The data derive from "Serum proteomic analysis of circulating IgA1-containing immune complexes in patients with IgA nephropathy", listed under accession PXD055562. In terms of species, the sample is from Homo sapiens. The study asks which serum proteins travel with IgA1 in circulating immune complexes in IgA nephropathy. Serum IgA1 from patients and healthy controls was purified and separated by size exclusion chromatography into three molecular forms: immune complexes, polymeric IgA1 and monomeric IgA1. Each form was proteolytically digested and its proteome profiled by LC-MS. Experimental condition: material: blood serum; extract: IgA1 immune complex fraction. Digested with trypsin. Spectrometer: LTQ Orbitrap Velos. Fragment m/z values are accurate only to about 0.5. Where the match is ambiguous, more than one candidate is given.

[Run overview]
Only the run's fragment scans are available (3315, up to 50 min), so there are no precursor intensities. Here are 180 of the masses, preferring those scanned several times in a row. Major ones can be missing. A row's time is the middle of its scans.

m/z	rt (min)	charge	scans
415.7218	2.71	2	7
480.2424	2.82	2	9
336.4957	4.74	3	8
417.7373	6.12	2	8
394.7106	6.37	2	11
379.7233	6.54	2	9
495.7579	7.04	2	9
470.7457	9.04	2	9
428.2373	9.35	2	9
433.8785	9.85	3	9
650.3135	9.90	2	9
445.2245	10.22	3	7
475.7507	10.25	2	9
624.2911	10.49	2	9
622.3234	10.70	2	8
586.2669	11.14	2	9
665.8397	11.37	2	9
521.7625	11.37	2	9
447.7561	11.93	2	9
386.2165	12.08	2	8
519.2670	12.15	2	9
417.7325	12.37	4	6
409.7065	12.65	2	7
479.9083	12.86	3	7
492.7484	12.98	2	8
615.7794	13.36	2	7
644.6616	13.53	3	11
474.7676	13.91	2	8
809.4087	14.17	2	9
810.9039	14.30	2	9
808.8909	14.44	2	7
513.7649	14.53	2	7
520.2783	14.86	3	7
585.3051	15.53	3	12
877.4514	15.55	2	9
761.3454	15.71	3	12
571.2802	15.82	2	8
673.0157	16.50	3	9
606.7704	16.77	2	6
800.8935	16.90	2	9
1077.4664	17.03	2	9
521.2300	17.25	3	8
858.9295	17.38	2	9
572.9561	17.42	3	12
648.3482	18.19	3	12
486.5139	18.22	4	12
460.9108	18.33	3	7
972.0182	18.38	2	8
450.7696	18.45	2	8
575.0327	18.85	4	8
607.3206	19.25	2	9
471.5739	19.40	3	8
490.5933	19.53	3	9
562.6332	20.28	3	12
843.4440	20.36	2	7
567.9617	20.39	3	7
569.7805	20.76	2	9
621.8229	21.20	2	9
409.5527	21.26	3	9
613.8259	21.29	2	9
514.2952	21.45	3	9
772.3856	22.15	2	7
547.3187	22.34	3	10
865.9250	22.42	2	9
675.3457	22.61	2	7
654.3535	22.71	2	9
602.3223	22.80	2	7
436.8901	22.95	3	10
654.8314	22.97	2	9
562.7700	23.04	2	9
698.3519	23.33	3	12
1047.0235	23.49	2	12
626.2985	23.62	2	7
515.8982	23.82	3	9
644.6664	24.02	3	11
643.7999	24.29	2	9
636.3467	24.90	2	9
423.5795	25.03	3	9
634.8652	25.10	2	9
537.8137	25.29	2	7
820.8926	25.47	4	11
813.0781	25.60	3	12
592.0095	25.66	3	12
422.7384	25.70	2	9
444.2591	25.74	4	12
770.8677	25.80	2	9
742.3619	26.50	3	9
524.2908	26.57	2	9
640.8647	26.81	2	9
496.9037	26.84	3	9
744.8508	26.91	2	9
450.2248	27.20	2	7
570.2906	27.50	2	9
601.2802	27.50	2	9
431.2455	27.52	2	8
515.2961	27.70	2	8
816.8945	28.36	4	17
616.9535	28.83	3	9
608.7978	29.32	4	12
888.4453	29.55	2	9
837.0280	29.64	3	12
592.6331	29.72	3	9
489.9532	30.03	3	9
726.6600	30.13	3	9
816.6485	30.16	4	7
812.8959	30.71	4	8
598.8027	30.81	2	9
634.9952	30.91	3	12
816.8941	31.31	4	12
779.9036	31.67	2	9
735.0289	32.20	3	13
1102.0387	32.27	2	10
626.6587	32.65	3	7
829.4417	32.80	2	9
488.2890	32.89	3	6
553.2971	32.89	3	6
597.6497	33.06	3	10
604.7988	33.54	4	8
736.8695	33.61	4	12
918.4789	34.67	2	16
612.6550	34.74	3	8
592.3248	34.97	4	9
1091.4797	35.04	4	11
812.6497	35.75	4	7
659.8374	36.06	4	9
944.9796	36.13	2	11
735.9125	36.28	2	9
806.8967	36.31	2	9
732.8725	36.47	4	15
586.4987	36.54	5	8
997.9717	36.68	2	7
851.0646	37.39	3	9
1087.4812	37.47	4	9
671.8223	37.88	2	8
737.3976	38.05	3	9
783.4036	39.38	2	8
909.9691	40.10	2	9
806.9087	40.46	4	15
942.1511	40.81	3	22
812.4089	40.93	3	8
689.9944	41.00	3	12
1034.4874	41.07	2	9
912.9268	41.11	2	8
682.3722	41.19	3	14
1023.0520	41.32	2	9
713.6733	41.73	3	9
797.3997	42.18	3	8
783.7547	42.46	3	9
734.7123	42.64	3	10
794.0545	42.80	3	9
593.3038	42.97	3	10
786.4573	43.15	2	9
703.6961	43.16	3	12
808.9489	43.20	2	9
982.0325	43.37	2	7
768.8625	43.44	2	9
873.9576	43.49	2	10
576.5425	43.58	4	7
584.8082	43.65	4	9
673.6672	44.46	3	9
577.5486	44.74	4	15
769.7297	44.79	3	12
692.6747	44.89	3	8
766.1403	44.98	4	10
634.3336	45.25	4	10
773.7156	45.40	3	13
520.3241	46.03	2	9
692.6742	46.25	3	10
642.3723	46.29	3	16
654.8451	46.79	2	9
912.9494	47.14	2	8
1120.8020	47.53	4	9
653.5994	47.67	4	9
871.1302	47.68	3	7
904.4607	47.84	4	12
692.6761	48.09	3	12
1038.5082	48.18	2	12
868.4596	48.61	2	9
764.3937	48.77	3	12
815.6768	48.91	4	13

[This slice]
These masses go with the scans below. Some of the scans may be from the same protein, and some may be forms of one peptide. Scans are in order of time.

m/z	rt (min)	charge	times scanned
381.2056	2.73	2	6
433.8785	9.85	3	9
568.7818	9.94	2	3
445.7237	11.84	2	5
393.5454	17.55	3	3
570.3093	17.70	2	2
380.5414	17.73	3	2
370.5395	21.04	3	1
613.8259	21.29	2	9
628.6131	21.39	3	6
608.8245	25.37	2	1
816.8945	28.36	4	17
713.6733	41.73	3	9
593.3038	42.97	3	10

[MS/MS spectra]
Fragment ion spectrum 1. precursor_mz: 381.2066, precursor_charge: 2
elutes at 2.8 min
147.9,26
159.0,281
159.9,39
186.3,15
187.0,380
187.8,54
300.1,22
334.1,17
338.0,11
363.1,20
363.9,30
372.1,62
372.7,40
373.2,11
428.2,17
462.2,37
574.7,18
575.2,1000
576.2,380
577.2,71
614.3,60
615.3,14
Candidate sequences: {"SVLKGEE": "almost certain"}
From: Apolipoprotein C-II (APOC2, P02655)
Ion assignments: 575.2 -> y5 | 187.0 -> b2 | 576.2 -> y5 isotope | 159.0 -> a2 | 372.1 -> precursor-H2O++ | 614.3 -> b6 | 462.2 -> y4 | 147.9 -> y1 | 300.1 -> b3 | 334.1 -> y3 | 428.2 -> b4 | 615.3 -> b6 isotope

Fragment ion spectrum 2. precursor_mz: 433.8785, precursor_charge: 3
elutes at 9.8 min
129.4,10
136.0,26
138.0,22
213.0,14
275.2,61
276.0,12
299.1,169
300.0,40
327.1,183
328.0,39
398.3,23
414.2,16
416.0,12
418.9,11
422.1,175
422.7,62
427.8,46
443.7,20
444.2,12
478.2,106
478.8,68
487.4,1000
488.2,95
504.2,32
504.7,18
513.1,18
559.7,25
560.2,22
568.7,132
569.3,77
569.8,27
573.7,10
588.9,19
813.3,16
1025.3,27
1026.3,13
Candidate sequences: {"YYSPQSSPDKK": "almost certain"}
From: Apolipoprotein B-100 (APOB, P04114)
Ion assignments: 487.4 -> y9++ or y4 | 327.1 -> b2 | 299.1 -> a2 | 478.2 -> y9-H2O++ | 275.2 -> y2 | 427.8 -> precursor-H2O+++ | 504.2 -> b9-H2O++ | 1025.3 -> b9 | 559.7 -> y10-H2O++ | 398.3 -> b7-H2O++ | 138.0 -> y2++ | 443.7 -> y8++ | 813.3 -> b7 | 414.2 -> b3 | 1026.3 -> b9 isotope

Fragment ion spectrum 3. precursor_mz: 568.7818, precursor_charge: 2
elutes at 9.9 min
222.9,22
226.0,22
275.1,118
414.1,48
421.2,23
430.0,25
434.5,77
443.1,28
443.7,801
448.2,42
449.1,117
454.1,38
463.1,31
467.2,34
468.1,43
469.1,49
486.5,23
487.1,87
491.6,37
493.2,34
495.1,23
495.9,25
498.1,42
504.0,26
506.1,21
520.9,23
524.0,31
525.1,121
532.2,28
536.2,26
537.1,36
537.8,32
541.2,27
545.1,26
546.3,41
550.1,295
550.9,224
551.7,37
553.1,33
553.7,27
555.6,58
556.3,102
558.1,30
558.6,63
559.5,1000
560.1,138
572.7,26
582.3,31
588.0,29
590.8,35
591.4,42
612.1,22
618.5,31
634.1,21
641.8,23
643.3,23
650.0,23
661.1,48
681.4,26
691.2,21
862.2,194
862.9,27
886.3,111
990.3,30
Against scan 2, the neutral mass is about 163.06 Da lighter. Shared peaks include that scan's y2 and y8++. Shifted by that mass: that scan's b9 to 862.2 (b8 here).
Candidate sequences: {"YSPQSSPDKK": "highly likely"}
From: Apolipoprotein B-100 (APOB, P04114)
Ion assignments: 559.5 -> precursor-H2O++ | 443.7 -> y8++ | 862.2 -> b8 | 275.1 -> y2 | 886.3 -> y8 | 487.1 -> y4 | 469.1 -> y4-H2O | 661.1 -> y6 | 448.2 -> a4 | 990.3 -> b9 | 545.1 -> b5-H2O | 222.9 -> a2

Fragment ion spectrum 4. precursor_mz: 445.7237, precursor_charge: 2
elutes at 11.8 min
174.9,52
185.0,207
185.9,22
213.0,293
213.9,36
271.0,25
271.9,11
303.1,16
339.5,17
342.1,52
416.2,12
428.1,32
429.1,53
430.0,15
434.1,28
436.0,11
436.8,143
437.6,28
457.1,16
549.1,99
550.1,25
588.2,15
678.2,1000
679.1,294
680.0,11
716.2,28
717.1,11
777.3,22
Candidate sequences: {"LVEDMQR": "almost certain"}
From: Apolipoprotein E (APOE, P02649) (or a close relative)
Ion assignments: 678.2 -> y5 | 679.1 -> y5 isotope | 213.0 -> b2 | 185.0 -> a2 | 436.8 -> precursor-H2O++ | 549.1 -> y4 | 429.1 -> a4 | 342.1 -> b3 | 174.9 -> y1 | 716.2 -> b6 | 434.1 -> y3 | 550.1 -> y4 isotope | 777.3 -> y6 | 303.1 -> y2 | 457.1 -> b4 | 588.2 -> b5 | 717.1 -> b6 isotope

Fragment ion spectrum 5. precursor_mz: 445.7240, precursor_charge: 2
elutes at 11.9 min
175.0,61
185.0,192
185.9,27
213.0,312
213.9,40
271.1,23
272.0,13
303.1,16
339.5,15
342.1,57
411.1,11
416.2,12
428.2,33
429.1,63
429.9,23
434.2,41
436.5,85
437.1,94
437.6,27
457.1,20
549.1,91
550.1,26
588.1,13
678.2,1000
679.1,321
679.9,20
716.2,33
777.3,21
Same precursor as scan 4 and at about the same time. The peaks in common include scan 4's b5, b6, y1, y2, y3, y4, y5 and y6.
Candidate sequences: {"LVEDMQR": "almost certain"}
From: Apolipoprotein E (APOE, P02649) (or a close relative)
Ion assignments: 678.2 -> y5 | 679.1 -> y5 isotope | 213.0 -> b2 | 185.0 -> a2 | 549.1 -> y4 | 436.5 -> precursor-H2O++ | 429.1 -> a4 | 175.0 -> y1 | 342.1 -> b3 | 434.2 -> y3 | 716.2 -> b6 | 550.1 -> y4 isotope | 777.3 -> y6 | 457.1 -> b4 | 303.1 -> y2 | 588.1 -> b5 | 416.2 -> y3-H2O

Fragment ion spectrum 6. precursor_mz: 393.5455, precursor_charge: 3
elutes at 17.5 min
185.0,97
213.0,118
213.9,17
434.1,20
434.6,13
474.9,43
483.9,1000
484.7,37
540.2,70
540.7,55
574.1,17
Candidate sequences: {"VLVDHFGYTK": "highly likely"}
From: Apolipoprotein B-100 (APOB, P04114)
Ion assignments: 483.9 -> y8++ | 213.0 -> b2 | 185.0 -> a2 | 540.2 -> y9++ | 474.9 -> y8-H2O++ | 434.1 -> y7++

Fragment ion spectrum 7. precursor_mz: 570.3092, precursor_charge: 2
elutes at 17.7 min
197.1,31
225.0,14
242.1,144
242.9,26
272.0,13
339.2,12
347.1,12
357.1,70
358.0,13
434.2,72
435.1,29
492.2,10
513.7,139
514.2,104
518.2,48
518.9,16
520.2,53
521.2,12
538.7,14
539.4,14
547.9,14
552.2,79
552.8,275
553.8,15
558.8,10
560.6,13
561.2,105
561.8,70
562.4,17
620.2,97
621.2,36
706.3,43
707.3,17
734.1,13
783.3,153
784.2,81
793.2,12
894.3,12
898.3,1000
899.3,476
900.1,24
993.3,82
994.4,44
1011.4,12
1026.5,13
Candidate sequences: {"LKDYWSTVK": "almost certain"}
From: Apolipoprotein C-III (APOC3, P02656)
Ion assignments: 898.3 -> y7 | 899.3 -> y7 isotope | 783.3 -> y6 | 242.1 -> b2 | 513.7 -> y8++ | 561.2 -> precursor-H2O++ | 620.2 -> y5 | 993.3 -> b8 | 784.2 -> y6 isotope | 434.2 -> y4 | 357.1 -> b3 | 520.2 -> b4 | 994.4 -> b8 isotope | 706.3 -> b5 | 621.2 -> y5 isotope | 435.1 -> y4 isotope | 707.3 -> b5 isotope | 358.0 -> b3 isotope | 347.1 -> y3 | 521.2 -> b4 isotope | 894.3 -> b7

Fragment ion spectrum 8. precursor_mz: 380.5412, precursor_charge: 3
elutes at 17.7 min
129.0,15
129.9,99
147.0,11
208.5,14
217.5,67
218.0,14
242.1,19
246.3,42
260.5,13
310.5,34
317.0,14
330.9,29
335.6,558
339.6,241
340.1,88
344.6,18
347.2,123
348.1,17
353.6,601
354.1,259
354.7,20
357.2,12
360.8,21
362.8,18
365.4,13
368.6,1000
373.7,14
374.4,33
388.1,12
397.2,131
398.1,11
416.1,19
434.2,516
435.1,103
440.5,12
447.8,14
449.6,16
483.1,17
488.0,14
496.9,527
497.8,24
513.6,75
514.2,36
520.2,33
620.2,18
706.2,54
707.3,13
Same neutral mass as scan 7, at another charge and at about the same time. Recurring here: scan 7's b4, b5, y3, y4 and y8++.
Candidate sequences: {"LKDYWSTVK": "almost certain"}
From: Apolipoprotein C-III (APOC3, P02656)
Ion assignments: 353.6 -> b5++ | 496.9 -> b8++ | 434.2 -> y4 | 397.2 -> b6++ | 347.2 -> y3 | 435.1 -> y4 isotope | 340.1 -> b3-NH3 | 513.6 -> y8++ | 217.5 -> y4++ | 706.2 -> b5 | 310.5 -> y5++ | 374.4 -> precursor-H2O+++ | 520.2 -> b4 | 707.3 -> b5 isotope

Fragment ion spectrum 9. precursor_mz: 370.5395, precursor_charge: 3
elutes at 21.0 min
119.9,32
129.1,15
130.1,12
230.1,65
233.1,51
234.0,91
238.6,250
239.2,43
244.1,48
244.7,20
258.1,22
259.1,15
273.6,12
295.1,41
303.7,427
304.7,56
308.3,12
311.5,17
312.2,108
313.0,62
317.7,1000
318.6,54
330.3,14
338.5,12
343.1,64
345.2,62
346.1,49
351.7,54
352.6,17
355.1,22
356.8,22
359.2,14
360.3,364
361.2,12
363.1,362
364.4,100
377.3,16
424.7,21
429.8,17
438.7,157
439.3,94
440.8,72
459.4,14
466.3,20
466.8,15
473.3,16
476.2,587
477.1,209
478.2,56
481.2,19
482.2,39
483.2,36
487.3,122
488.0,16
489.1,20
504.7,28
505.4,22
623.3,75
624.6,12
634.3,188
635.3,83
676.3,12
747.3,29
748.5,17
Candidate sequences: {"TKAWFLESK": "almost certain"}
From: Apolipoprotein C-IV (APOC4, P55056)
Ion assignments: 317.7 -> b5++ | 476.2 -> y4 | 303.7 -> y5-H2O++ or y5-NH3++ | 363.1 -> y3 | 238.6 -> y4++ | 477.1 -> y4 isotope | 634.3 -> b5 | 438.7 -> b7++ | 487.3 -> b4 | 312.2 -> y5++ | 234.0 -> y2 | 635.3 -> b5 isotope | 623.3 -> y5 | 440.8 -> y7++ | 230.1 -> b2 | 244.1 -> b4++ | 482.2 -> b8++ | 119.9 -> Imm-F | 747.3 -> b6 | 504.7 -> y8++ | 748.5 -> b6 isotope

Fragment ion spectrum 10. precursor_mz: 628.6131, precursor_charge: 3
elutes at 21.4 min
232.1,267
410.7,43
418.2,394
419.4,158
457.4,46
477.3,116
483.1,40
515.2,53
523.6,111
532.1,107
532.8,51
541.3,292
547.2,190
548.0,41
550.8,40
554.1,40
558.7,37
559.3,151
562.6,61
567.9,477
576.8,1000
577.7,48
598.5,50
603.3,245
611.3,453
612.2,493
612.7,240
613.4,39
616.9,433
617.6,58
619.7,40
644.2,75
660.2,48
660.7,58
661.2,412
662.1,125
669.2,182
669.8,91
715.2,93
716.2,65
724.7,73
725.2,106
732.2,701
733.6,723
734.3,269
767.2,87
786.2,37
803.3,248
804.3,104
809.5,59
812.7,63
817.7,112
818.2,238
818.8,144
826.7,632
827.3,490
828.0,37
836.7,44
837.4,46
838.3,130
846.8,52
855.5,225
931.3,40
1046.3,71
Candidate sequences: {"GHGAEDSLADQAANEWGR": "almost certain"}
From: Serum amyloid A-1 protein (SAA1, P0DJI8)
Ion assignments: 576.8 -> b12++ | 733.6 -> b15++ | 732.2 -> y6 | 826.7 -> b16++ | 612.2 -> b13++ | 567.9 -> b12-H2O++ | 661.2 -> y5 | 418.2 -> y3 | 541.3 -> b11++ | 232.1 -> y2 | 803.3 -> y7 | 603.3 -> b13-H2O++ | 855.5 -> b17++ | 547.2 -> y4 | 669.2 -> b14++ | 559.3 -> y10++ | 838.3 -> b9 | 662.1 -> y5 isotope | 477.3 -> b10++ | 817.7 -> b16-H2O++ | 523.6 -> y9++ | 532.1 -> b11-H2O++ | 725.2 -> b15-NH3++ or b15-H2O++ | 804.3 -> y7 isotope | 715.2 -> y6-NH3 | 767.2 -> b8 | 644.2 -> y5-NH3 | 1046.3 -> y9 | 660.2 -> b14-H2O++ | 410.7 -> b9-H2O++ | 548.0 -> y4 isotope | 931.3 -> y8 | 786.2 -> y7-NH3

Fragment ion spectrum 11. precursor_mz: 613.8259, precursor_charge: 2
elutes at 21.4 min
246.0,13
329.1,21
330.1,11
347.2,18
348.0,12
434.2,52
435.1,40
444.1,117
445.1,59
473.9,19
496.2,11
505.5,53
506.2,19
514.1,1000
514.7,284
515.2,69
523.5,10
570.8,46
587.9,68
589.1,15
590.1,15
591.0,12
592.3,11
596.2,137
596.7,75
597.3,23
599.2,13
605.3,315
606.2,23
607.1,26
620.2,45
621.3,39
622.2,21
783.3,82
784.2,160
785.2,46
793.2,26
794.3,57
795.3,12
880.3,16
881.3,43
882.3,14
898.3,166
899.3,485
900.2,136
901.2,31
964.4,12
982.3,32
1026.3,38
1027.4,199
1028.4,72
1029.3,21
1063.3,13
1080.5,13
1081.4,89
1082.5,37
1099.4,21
Compared with scan 7, the neutral mass is about 87.03 Da heavier. The peaks in common include that scan's y4, y5, y6, y7 and y8++. Shifted by that mass: scan 7's b3 to 444.1 (b4 here), b4 to 607.1 (b5 here), b5 to 793.2 (b6 here), b8 to 1080.5 (b9 here).
Candidate sequences: {"SLKDYWSTVK": "almost certain"}
From: Apolipoprotein C-III (APOC3, P02656)
Ion assignments: 514.1 -> y8++ | 898.3 -> y7 | 444.1 -> b4 | 783.3 -> y6 | 434.2 -> y4 | 620.2 -> y5 | 881.3 -> y7-NH3 | 1026.3 -> y8 | 607.1 -> b5 | 793.2 -> b6 | 882.3 -> y7-NH3 isotope | 1080.5 -> b9

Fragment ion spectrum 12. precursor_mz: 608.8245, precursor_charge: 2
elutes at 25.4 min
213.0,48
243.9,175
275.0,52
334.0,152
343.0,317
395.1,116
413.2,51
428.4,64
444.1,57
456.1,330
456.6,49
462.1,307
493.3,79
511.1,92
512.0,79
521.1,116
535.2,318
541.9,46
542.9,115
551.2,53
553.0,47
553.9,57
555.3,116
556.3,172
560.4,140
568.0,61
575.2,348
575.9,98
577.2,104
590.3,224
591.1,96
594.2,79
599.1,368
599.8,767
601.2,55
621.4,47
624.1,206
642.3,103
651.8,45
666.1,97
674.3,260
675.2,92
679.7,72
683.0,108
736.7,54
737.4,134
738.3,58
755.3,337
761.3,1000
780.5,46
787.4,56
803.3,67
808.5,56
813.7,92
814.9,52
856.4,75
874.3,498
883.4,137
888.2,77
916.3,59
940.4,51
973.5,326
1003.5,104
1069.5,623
Relative to scan 1, this peptide measures about 455.24 Da heavier. Shared peaks include scan 1's y3, y4 and y5. Moved by the same mass: scan 1's b2 to 642.3 (b6 here), b3 to 755.3 (b7 here), b4 to 883.4 (b8 here), b6 to 1069.5 (b10 here).
Candidate sequences: {"DQVLSVLKGEE": "almost certain"}
From: Apolipoprotein C-II (APOC2, P02655)
Ion assignments: 761.3 -> y7 | 599.8 -> precursor-H2O++ | 1069.5 -> b10 | 874.3 -> y8 | 575.2 -> y5 | 755.3 -> b7 | 456.1 -> b4 | 973.5 -> y9 | 535.2 -> b10++ | 343.0 -> b3 | 462.1 -> y4 | 674.3 -> y6 | 624.1 -> b6-H2O | 243.9 -> b2 | 334.0 -> y3 | 883.4 -> b8 | 642.3 -> b6 | 675.2 -> y6 isotope | 856.4 -> y8-H2O | 444.1 -> y4-H2O | 551.2 -> y10++ | 940.4 -> b9

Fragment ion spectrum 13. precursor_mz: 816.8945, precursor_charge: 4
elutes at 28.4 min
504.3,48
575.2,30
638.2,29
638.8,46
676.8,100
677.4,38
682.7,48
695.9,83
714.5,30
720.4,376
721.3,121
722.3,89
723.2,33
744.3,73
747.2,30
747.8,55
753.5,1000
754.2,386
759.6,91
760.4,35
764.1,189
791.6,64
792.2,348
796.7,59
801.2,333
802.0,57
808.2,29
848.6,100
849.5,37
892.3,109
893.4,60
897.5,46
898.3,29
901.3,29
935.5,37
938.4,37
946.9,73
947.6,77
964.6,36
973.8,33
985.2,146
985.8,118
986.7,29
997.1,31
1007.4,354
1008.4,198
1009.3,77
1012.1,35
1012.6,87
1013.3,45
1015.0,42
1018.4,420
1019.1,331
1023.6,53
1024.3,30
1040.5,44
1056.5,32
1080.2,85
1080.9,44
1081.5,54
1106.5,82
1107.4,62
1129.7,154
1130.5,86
Candidate sequences: {"VLVDHFGYTKDDKHEQDMVN[Deamidated]GIM[Oxidation]LSVEK": "highly likely"}
From: Apolipoprotein B-100 (APOB, P04114)
Ion assignments: 753.5 -> b19+++ | 1018.4 -> y26+++ | 720.4 -> b18+++ | 1007.4 -> y9 | 1008.4 -> y9 isotope | 1129.7 -> b19++ | 985.2 -> y25+++ | 892.3 -> y8 | 676.8 -> y12++ or b17+++ | 848.6 -> b22+++ | 1080.2 -> b18++ | 695.9 -> b12++ | 1106.5 -> y10 | 1107.4 -> y10 isotope | 893.4 -> y8 isotope | 575.2 -> y5

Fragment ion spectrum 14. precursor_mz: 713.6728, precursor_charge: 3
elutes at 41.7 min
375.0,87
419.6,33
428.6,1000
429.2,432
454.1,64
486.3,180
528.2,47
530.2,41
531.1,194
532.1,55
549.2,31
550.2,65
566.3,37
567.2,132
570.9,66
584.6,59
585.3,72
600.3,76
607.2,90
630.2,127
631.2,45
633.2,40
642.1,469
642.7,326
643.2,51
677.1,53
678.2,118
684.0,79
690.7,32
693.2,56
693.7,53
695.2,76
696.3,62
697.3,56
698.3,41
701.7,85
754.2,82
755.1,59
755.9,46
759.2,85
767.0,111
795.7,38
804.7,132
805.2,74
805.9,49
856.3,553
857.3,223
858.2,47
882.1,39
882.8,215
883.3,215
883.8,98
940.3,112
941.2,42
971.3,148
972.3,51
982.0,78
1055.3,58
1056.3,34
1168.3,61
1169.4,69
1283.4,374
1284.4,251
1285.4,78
Candidate sequences: {"DKFSEFWDLDPEVRPTSA": "almost certain"}
From: Apolipoprotein C-III (APOC3, P02656)
Ion assignments: 428.6 -> y8++ | 856.3 -> y8 | 642.1 -> b10++ | 1283.4 -> b10 | 1284.4 -> b10 isotope | 857.3 -> y8 isotope | 883.3 -> b14++ | 531.1 -> y5 | 486.3 -> y9++ | 971.3 -> y9 | 804.7 -> b13++ | 630.2 -> y6 | 940.3 -> b7 | 767.0 -> y13++ | 607.2 -> b5 | 375.0 -> y4 | 759.2 -> y7 | 754.2 -> b6 | 982.0 -> b16++ | 600.3 -> y11++ | 1168.3 -> b9 | 584.6 -> b9++ | 1055.3 -> b8 | 693.2 -> y12++ | 532.1 -> y5 isotope | 972.3 -> y9 isotope | 528.2 -> b8++ | 631.2 -> y6 isotope | 941.2 -> b7 isotope | 1056.3 -> b8 isotope | 690.7 -> b11++

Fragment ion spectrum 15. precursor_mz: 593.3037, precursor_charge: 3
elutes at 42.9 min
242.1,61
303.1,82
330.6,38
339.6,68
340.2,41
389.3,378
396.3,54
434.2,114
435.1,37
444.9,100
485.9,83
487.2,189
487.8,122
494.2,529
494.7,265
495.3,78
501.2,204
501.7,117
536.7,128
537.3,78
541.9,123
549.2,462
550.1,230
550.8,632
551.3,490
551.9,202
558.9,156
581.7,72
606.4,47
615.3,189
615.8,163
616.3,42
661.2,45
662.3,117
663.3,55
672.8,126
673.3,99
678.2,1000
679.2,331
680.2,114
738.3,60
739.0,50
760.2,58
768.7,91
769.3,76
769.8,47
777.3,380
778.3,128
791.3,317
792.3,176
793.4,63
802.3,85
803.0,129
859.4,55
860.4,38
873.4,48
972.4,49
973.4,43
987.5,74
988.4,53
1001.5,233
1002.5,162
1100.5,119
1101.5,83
Compared with scan 5, this peptide measures about 887.46 Da heavier. The peaks in common include that scan's y2, y3, y4, y5 and y6. Shifted by that mass: that scan's b2 to 1100.5 (b9 here).
Candidate sequences: {"LKSWFEPLVEDMQR": "almost certain"}
From: Apolipoprotein E (APOE, P02649)
Ion assignments: 678.2 -> y5 | 550.8 -> b9++ | 494.2 -> y8++ | 549.2 -> y4 | 777.3 -> y6 | 389.3 -> y6++ | 679.2 -> y5 isotope | 791.3 -> b6 | 1001.5 -> b8 | 501.2 -> b8++ | 487.2 -> a4 | 615.3 -> b10++ | 792.3 -> b6 isotope | 1002.5 -> b8 isotope | 558.9 -> y9++ | 778.3 -> y6 isotope | 672.8 -> b11++ | 541.9 -> b9-H2O++ | 1100.5 -> b9 | 662.3 -> b5 | 434.2 -> y3 | 444.9 -> b7++ | 768.7 -> y12++ | 802.3 -> b13++ | 1101.5 -> b9 isotope | 303.1 -> y2 | 987.5 -> y8 | 339.6 -> y5++ | 242.1 -> b2 | 738.3 -> b12++ | 663.3 -> b5 isotope | 396.3 -> b6++ | 988.4 -> y8 isotope | 873.4 -> y7-NH3 | 606.4 -> b10-H2O++ | 661.2 -> y5-NH3 | 435.1 -> y3 isotope

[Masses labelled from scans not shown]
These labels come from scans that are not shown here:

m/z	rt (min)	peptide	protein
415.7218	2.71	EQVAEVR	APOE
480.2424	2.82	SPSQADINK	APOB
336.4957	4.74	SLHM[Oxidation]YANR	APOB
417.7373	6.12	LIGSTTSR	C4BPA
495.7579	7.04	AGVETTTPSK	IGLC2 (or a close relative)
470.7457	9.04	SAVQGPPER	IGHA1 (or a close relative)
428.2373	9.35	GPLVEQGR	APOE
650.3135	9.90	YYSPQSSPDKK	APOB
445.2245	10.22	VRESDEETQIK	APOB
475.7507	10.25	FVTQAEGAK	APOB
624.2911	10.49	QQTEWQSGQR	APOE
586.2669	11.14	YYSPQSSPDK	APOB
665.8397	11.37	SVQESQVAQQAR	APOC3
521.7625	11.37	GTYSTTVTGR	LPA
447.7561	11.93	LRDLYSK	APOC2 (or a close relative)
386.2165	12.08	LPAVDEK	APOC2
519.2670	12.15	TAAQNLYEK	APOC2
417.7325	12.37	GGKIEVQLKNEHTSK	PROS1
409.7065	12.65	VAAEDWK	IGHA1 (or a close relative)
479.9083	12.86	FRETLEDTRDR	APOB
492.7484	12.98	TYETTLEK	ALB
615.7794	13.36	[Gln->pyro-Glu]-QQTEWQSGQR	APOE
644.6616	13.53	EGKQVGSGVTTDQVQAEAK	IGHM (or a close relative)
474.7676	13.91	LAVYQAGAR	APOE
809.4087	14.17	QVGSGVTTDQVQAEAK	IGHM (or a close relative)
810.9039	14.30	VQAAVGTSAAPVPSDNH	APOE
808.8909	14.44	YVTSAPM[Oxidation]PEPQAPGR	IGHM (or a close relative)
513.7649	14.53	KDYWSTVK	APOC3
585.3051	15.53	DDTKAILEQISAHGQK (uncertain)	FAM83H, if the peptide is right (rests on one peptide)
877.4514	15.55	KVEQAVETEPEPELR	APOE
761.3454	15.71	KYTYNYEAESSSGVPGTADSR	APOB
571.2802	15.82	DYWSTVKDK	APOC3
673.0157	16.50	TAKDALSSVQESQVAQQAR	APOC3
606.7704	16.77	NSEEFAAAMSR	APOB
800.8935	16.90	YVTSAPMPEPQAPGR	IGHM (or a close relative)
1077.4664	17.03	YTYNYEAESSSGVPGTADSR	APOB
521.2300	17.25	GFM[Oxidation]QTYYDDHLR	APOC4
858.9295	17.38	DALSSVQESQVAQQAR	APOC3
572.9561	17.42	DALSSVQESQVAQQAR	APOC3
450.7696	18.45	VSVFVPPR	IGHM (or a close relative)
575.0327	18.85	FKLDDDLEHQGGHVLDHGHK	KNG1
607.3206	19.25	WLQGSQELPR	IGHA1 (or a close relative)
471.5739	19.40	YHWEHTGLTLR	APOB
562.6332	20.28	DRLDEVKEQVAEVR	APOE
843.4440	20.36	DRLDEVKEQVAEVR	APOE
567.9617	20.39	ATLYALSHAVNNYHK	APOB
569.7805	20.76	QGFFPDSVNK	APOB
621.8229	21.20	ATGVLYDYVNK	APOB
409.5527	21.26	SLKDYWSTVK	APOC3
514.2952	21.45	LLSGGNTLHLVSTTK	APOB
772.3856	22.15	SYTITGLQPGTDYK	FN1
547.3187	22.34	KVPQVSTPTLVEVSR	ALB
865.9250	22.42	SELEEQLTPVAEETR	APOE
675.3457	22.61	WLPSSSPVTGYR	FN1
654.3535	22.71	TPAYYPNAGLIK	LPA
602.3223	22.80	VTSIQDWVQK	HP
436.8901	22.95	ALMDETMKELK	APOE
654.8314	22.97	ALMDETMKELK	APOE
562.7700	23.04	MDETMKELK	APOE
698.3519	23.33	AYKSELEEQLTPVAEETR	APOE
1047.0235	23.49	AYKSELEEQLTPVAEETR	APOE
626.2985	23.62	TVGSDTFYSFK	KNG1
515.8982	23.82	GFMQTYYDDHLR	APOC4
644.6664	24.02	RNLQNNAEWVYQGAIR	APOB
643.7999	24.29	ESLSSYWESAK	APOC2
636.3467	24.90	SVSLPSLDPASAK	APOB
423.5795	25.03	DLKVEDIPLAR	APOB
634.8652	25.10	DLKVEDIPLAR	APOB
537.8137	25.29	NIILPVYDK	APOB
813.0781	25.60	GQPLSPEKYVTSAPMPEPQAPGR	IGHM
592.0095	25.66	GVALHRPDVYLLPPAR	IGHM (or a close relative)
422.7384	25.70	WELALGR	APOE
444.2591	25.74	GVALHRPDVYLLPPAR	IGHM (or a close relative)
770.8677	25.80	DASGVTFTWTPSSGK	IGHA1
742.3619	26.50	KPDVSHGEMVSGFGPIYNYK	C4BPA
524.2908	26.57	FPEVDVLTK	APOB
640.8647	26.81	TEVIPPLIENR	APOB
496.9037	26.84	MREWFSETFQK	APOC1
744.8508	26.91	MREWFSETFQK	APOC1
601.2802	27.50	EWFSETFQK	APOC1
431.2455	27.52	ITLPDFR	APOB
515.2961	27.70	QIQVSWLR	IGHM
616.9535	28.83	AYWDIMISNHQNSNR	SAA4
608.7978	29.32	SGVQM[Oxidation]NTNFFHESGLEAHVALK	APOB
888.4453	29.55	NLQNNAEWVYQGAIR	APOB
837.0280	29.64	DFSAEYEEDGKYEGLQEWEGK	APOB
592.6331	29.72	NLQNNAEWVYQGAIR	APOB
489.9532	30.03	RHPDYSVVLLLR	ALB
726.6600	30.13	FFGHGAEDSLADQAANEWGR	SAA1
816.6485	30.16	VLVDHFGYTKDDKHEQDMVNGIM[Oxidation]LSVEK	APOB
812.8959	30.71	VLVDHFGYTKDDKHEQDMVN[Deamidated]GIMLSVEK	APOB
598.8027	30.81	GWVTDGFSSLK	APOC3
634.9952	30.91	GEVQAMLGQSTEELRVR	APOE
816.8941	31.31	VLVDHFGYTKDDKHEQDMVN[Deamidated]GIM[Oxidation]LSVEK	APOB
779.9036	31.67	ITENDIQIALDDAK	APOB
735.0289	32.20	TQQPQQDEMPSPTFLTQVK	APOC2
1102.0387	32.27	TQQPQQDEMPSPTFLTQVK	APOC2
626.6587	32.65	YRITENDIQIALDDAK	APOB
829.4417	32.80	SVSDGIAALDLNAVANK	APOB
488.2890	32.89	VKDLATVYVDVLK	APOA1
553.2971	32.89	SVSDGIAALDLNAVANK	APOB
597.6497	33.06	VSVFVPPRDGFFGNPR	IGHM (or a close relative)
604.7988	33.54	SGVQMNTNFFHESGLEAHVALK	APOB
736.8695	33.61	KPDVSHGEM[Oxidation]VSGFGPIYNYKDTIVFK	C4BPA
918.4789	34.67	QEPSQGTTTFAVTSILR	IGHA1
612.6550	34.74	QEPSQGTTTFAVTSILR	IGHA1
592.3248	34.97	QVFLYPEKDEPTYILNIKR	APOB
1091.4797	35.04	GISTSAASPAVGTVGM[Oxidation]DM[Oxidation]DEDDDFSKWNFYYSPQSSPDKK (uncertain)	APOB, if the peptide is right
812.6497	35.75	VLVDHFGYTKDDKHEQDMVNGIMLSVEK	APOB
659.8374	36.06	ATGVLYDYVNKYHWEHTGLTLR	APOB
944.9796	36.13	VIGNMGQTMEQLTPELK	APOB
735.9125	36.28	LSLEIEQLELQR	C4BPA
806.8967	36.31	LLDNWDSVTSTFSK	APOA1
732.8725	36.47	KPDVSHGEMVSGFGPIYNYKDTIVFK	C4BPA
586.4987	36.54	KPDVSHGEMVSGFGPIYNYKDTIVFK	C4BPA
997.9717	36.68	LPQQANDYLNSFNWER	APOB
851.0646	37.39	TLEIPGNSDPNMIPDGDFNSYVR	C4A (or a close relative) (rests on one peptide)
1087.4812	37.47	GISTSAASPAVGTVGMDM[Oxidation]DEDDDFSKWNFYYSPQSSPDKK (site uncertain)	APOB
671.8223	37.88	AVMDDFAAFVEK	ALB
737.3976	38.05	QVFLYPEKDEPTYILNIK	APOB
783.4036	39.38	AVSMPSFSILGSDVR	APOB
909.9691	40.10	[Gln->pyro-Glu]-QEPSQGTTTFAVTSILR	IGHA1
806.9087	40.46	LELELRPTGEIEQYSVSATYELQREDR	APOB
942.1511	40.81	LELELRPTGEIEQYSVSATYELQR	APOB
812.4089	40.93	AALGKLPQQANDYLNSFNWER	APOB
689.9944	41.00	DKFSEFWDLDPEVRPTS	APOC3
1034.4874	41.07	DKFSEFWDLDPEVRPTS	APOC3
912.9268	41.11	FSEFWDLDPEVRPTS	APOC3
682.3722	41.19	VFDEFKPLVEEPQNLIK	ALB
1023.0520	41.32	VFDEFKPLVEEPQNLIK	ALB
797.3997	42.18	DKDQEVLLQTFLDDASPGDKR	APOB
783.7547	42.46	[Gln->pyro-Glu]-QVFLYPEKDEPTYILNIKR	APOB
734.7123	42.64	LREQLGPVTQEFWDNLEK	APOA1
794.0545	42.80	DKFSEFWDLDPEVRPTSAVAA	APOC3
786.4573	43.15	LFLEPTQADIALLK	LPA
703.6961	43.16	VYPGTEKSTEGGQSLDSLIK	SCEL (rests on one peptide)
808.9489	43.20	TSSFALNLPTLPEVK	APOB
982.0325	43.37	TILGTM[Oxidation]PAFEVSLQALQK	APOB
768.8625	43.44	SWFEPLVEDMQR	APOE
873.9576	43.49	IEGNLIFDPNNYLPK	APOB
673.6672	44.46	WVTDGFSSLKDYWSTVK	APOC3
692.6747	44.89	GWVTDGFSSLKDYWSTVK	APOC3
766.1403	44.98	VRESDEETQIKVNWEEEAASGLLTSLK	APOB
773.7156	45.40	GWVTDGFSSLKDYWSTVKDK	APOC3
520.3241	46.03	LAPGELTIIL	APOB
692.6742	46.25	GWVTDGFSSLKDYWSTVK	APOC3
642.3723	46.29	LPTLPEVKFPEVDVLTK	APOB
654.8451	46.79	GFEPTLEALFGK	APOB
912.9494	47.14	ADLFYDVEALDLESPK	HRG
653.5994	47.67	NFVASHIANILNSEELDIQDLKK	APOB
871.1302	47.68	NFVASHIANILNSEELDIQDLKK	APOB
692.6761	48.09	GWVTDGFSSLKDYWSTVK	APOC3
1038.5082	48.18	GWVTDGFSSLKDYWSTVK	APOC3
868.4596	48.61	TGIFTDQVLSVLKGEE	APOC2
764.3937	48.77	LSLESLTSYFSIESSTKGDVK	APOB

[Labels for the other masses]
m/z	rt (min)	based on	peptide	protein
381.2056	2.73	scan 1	SVLKGEE	APOC2
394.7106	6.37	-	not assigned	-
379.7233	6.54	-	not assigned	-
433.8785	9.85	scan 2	YYSPQSSPDKK	APOB
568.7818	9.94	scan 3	YSPQSSPDKK	APOB
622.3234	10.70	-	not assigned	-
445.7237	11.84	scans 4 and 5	LVEDMQR	APOE (or a close relative)
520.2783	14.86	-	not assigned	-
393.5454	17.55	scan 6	VLVDHFGYTK	APOB
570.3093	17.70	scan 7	LKDYWSTVK	APOC3
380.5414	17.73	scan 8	LKDYWSTVK	APOC3
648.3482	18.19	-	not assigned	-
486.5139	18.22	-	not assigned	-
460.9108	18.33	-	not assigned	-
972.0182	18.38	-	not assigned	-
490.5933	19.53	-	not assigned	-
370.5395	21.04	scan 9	TKAWFLESK	APOC4
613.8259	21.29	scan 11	SLKDYWSTVK	APOC3
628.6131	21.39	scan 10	GHGAEDSLADQAANEWGR	SAA1
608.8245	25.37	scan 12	DQVLSVLKGEE	APOC2
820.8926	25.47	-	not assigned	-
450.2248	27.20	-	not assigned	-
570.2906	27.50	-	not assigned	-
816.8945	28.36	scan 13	VLVDHFGYTKDDKHEQDMVN[Deamidated]GIM[Oxidation]LSVEK	APOB
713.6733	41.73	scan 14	DKFSEFWDLDPEVRPTSA	APOC3
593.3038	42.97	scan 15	LKSWFEPLVEDMQR	APOE
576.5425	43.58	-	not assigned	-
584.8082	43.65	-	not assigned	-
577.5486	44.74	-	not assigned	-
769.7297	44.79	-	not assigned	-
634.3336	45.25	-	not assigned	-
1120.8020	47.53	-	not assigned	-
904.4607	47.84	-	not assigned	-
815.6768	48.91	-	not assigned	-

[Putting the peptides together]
- Scans 1 and 12: 2 peptides of Apolipoprotein C-II (APOC2, P02655). These scans cover residues 91-101 of its 101 residues.
- Scans 2, 3, 6 and 13: 4 peptides of Apolipoprotein B-100 (APOB, P04114). These scans cover residues 733-760 and 4025-4035 of its 4563 residues.
- Scans 4, 5 and 15: 2 peptides of Apolipoprotein E (APOE, P02649). These scans cover residues 279-292 of its 317 residues. 1 of the peptides could also come from a close relative.
- Scans 7, 8, 11 and 14: 3 peptides of Apolipoprotein C-III (APOC3, P02656). These scans cover residues 69-96 of its 99 residues.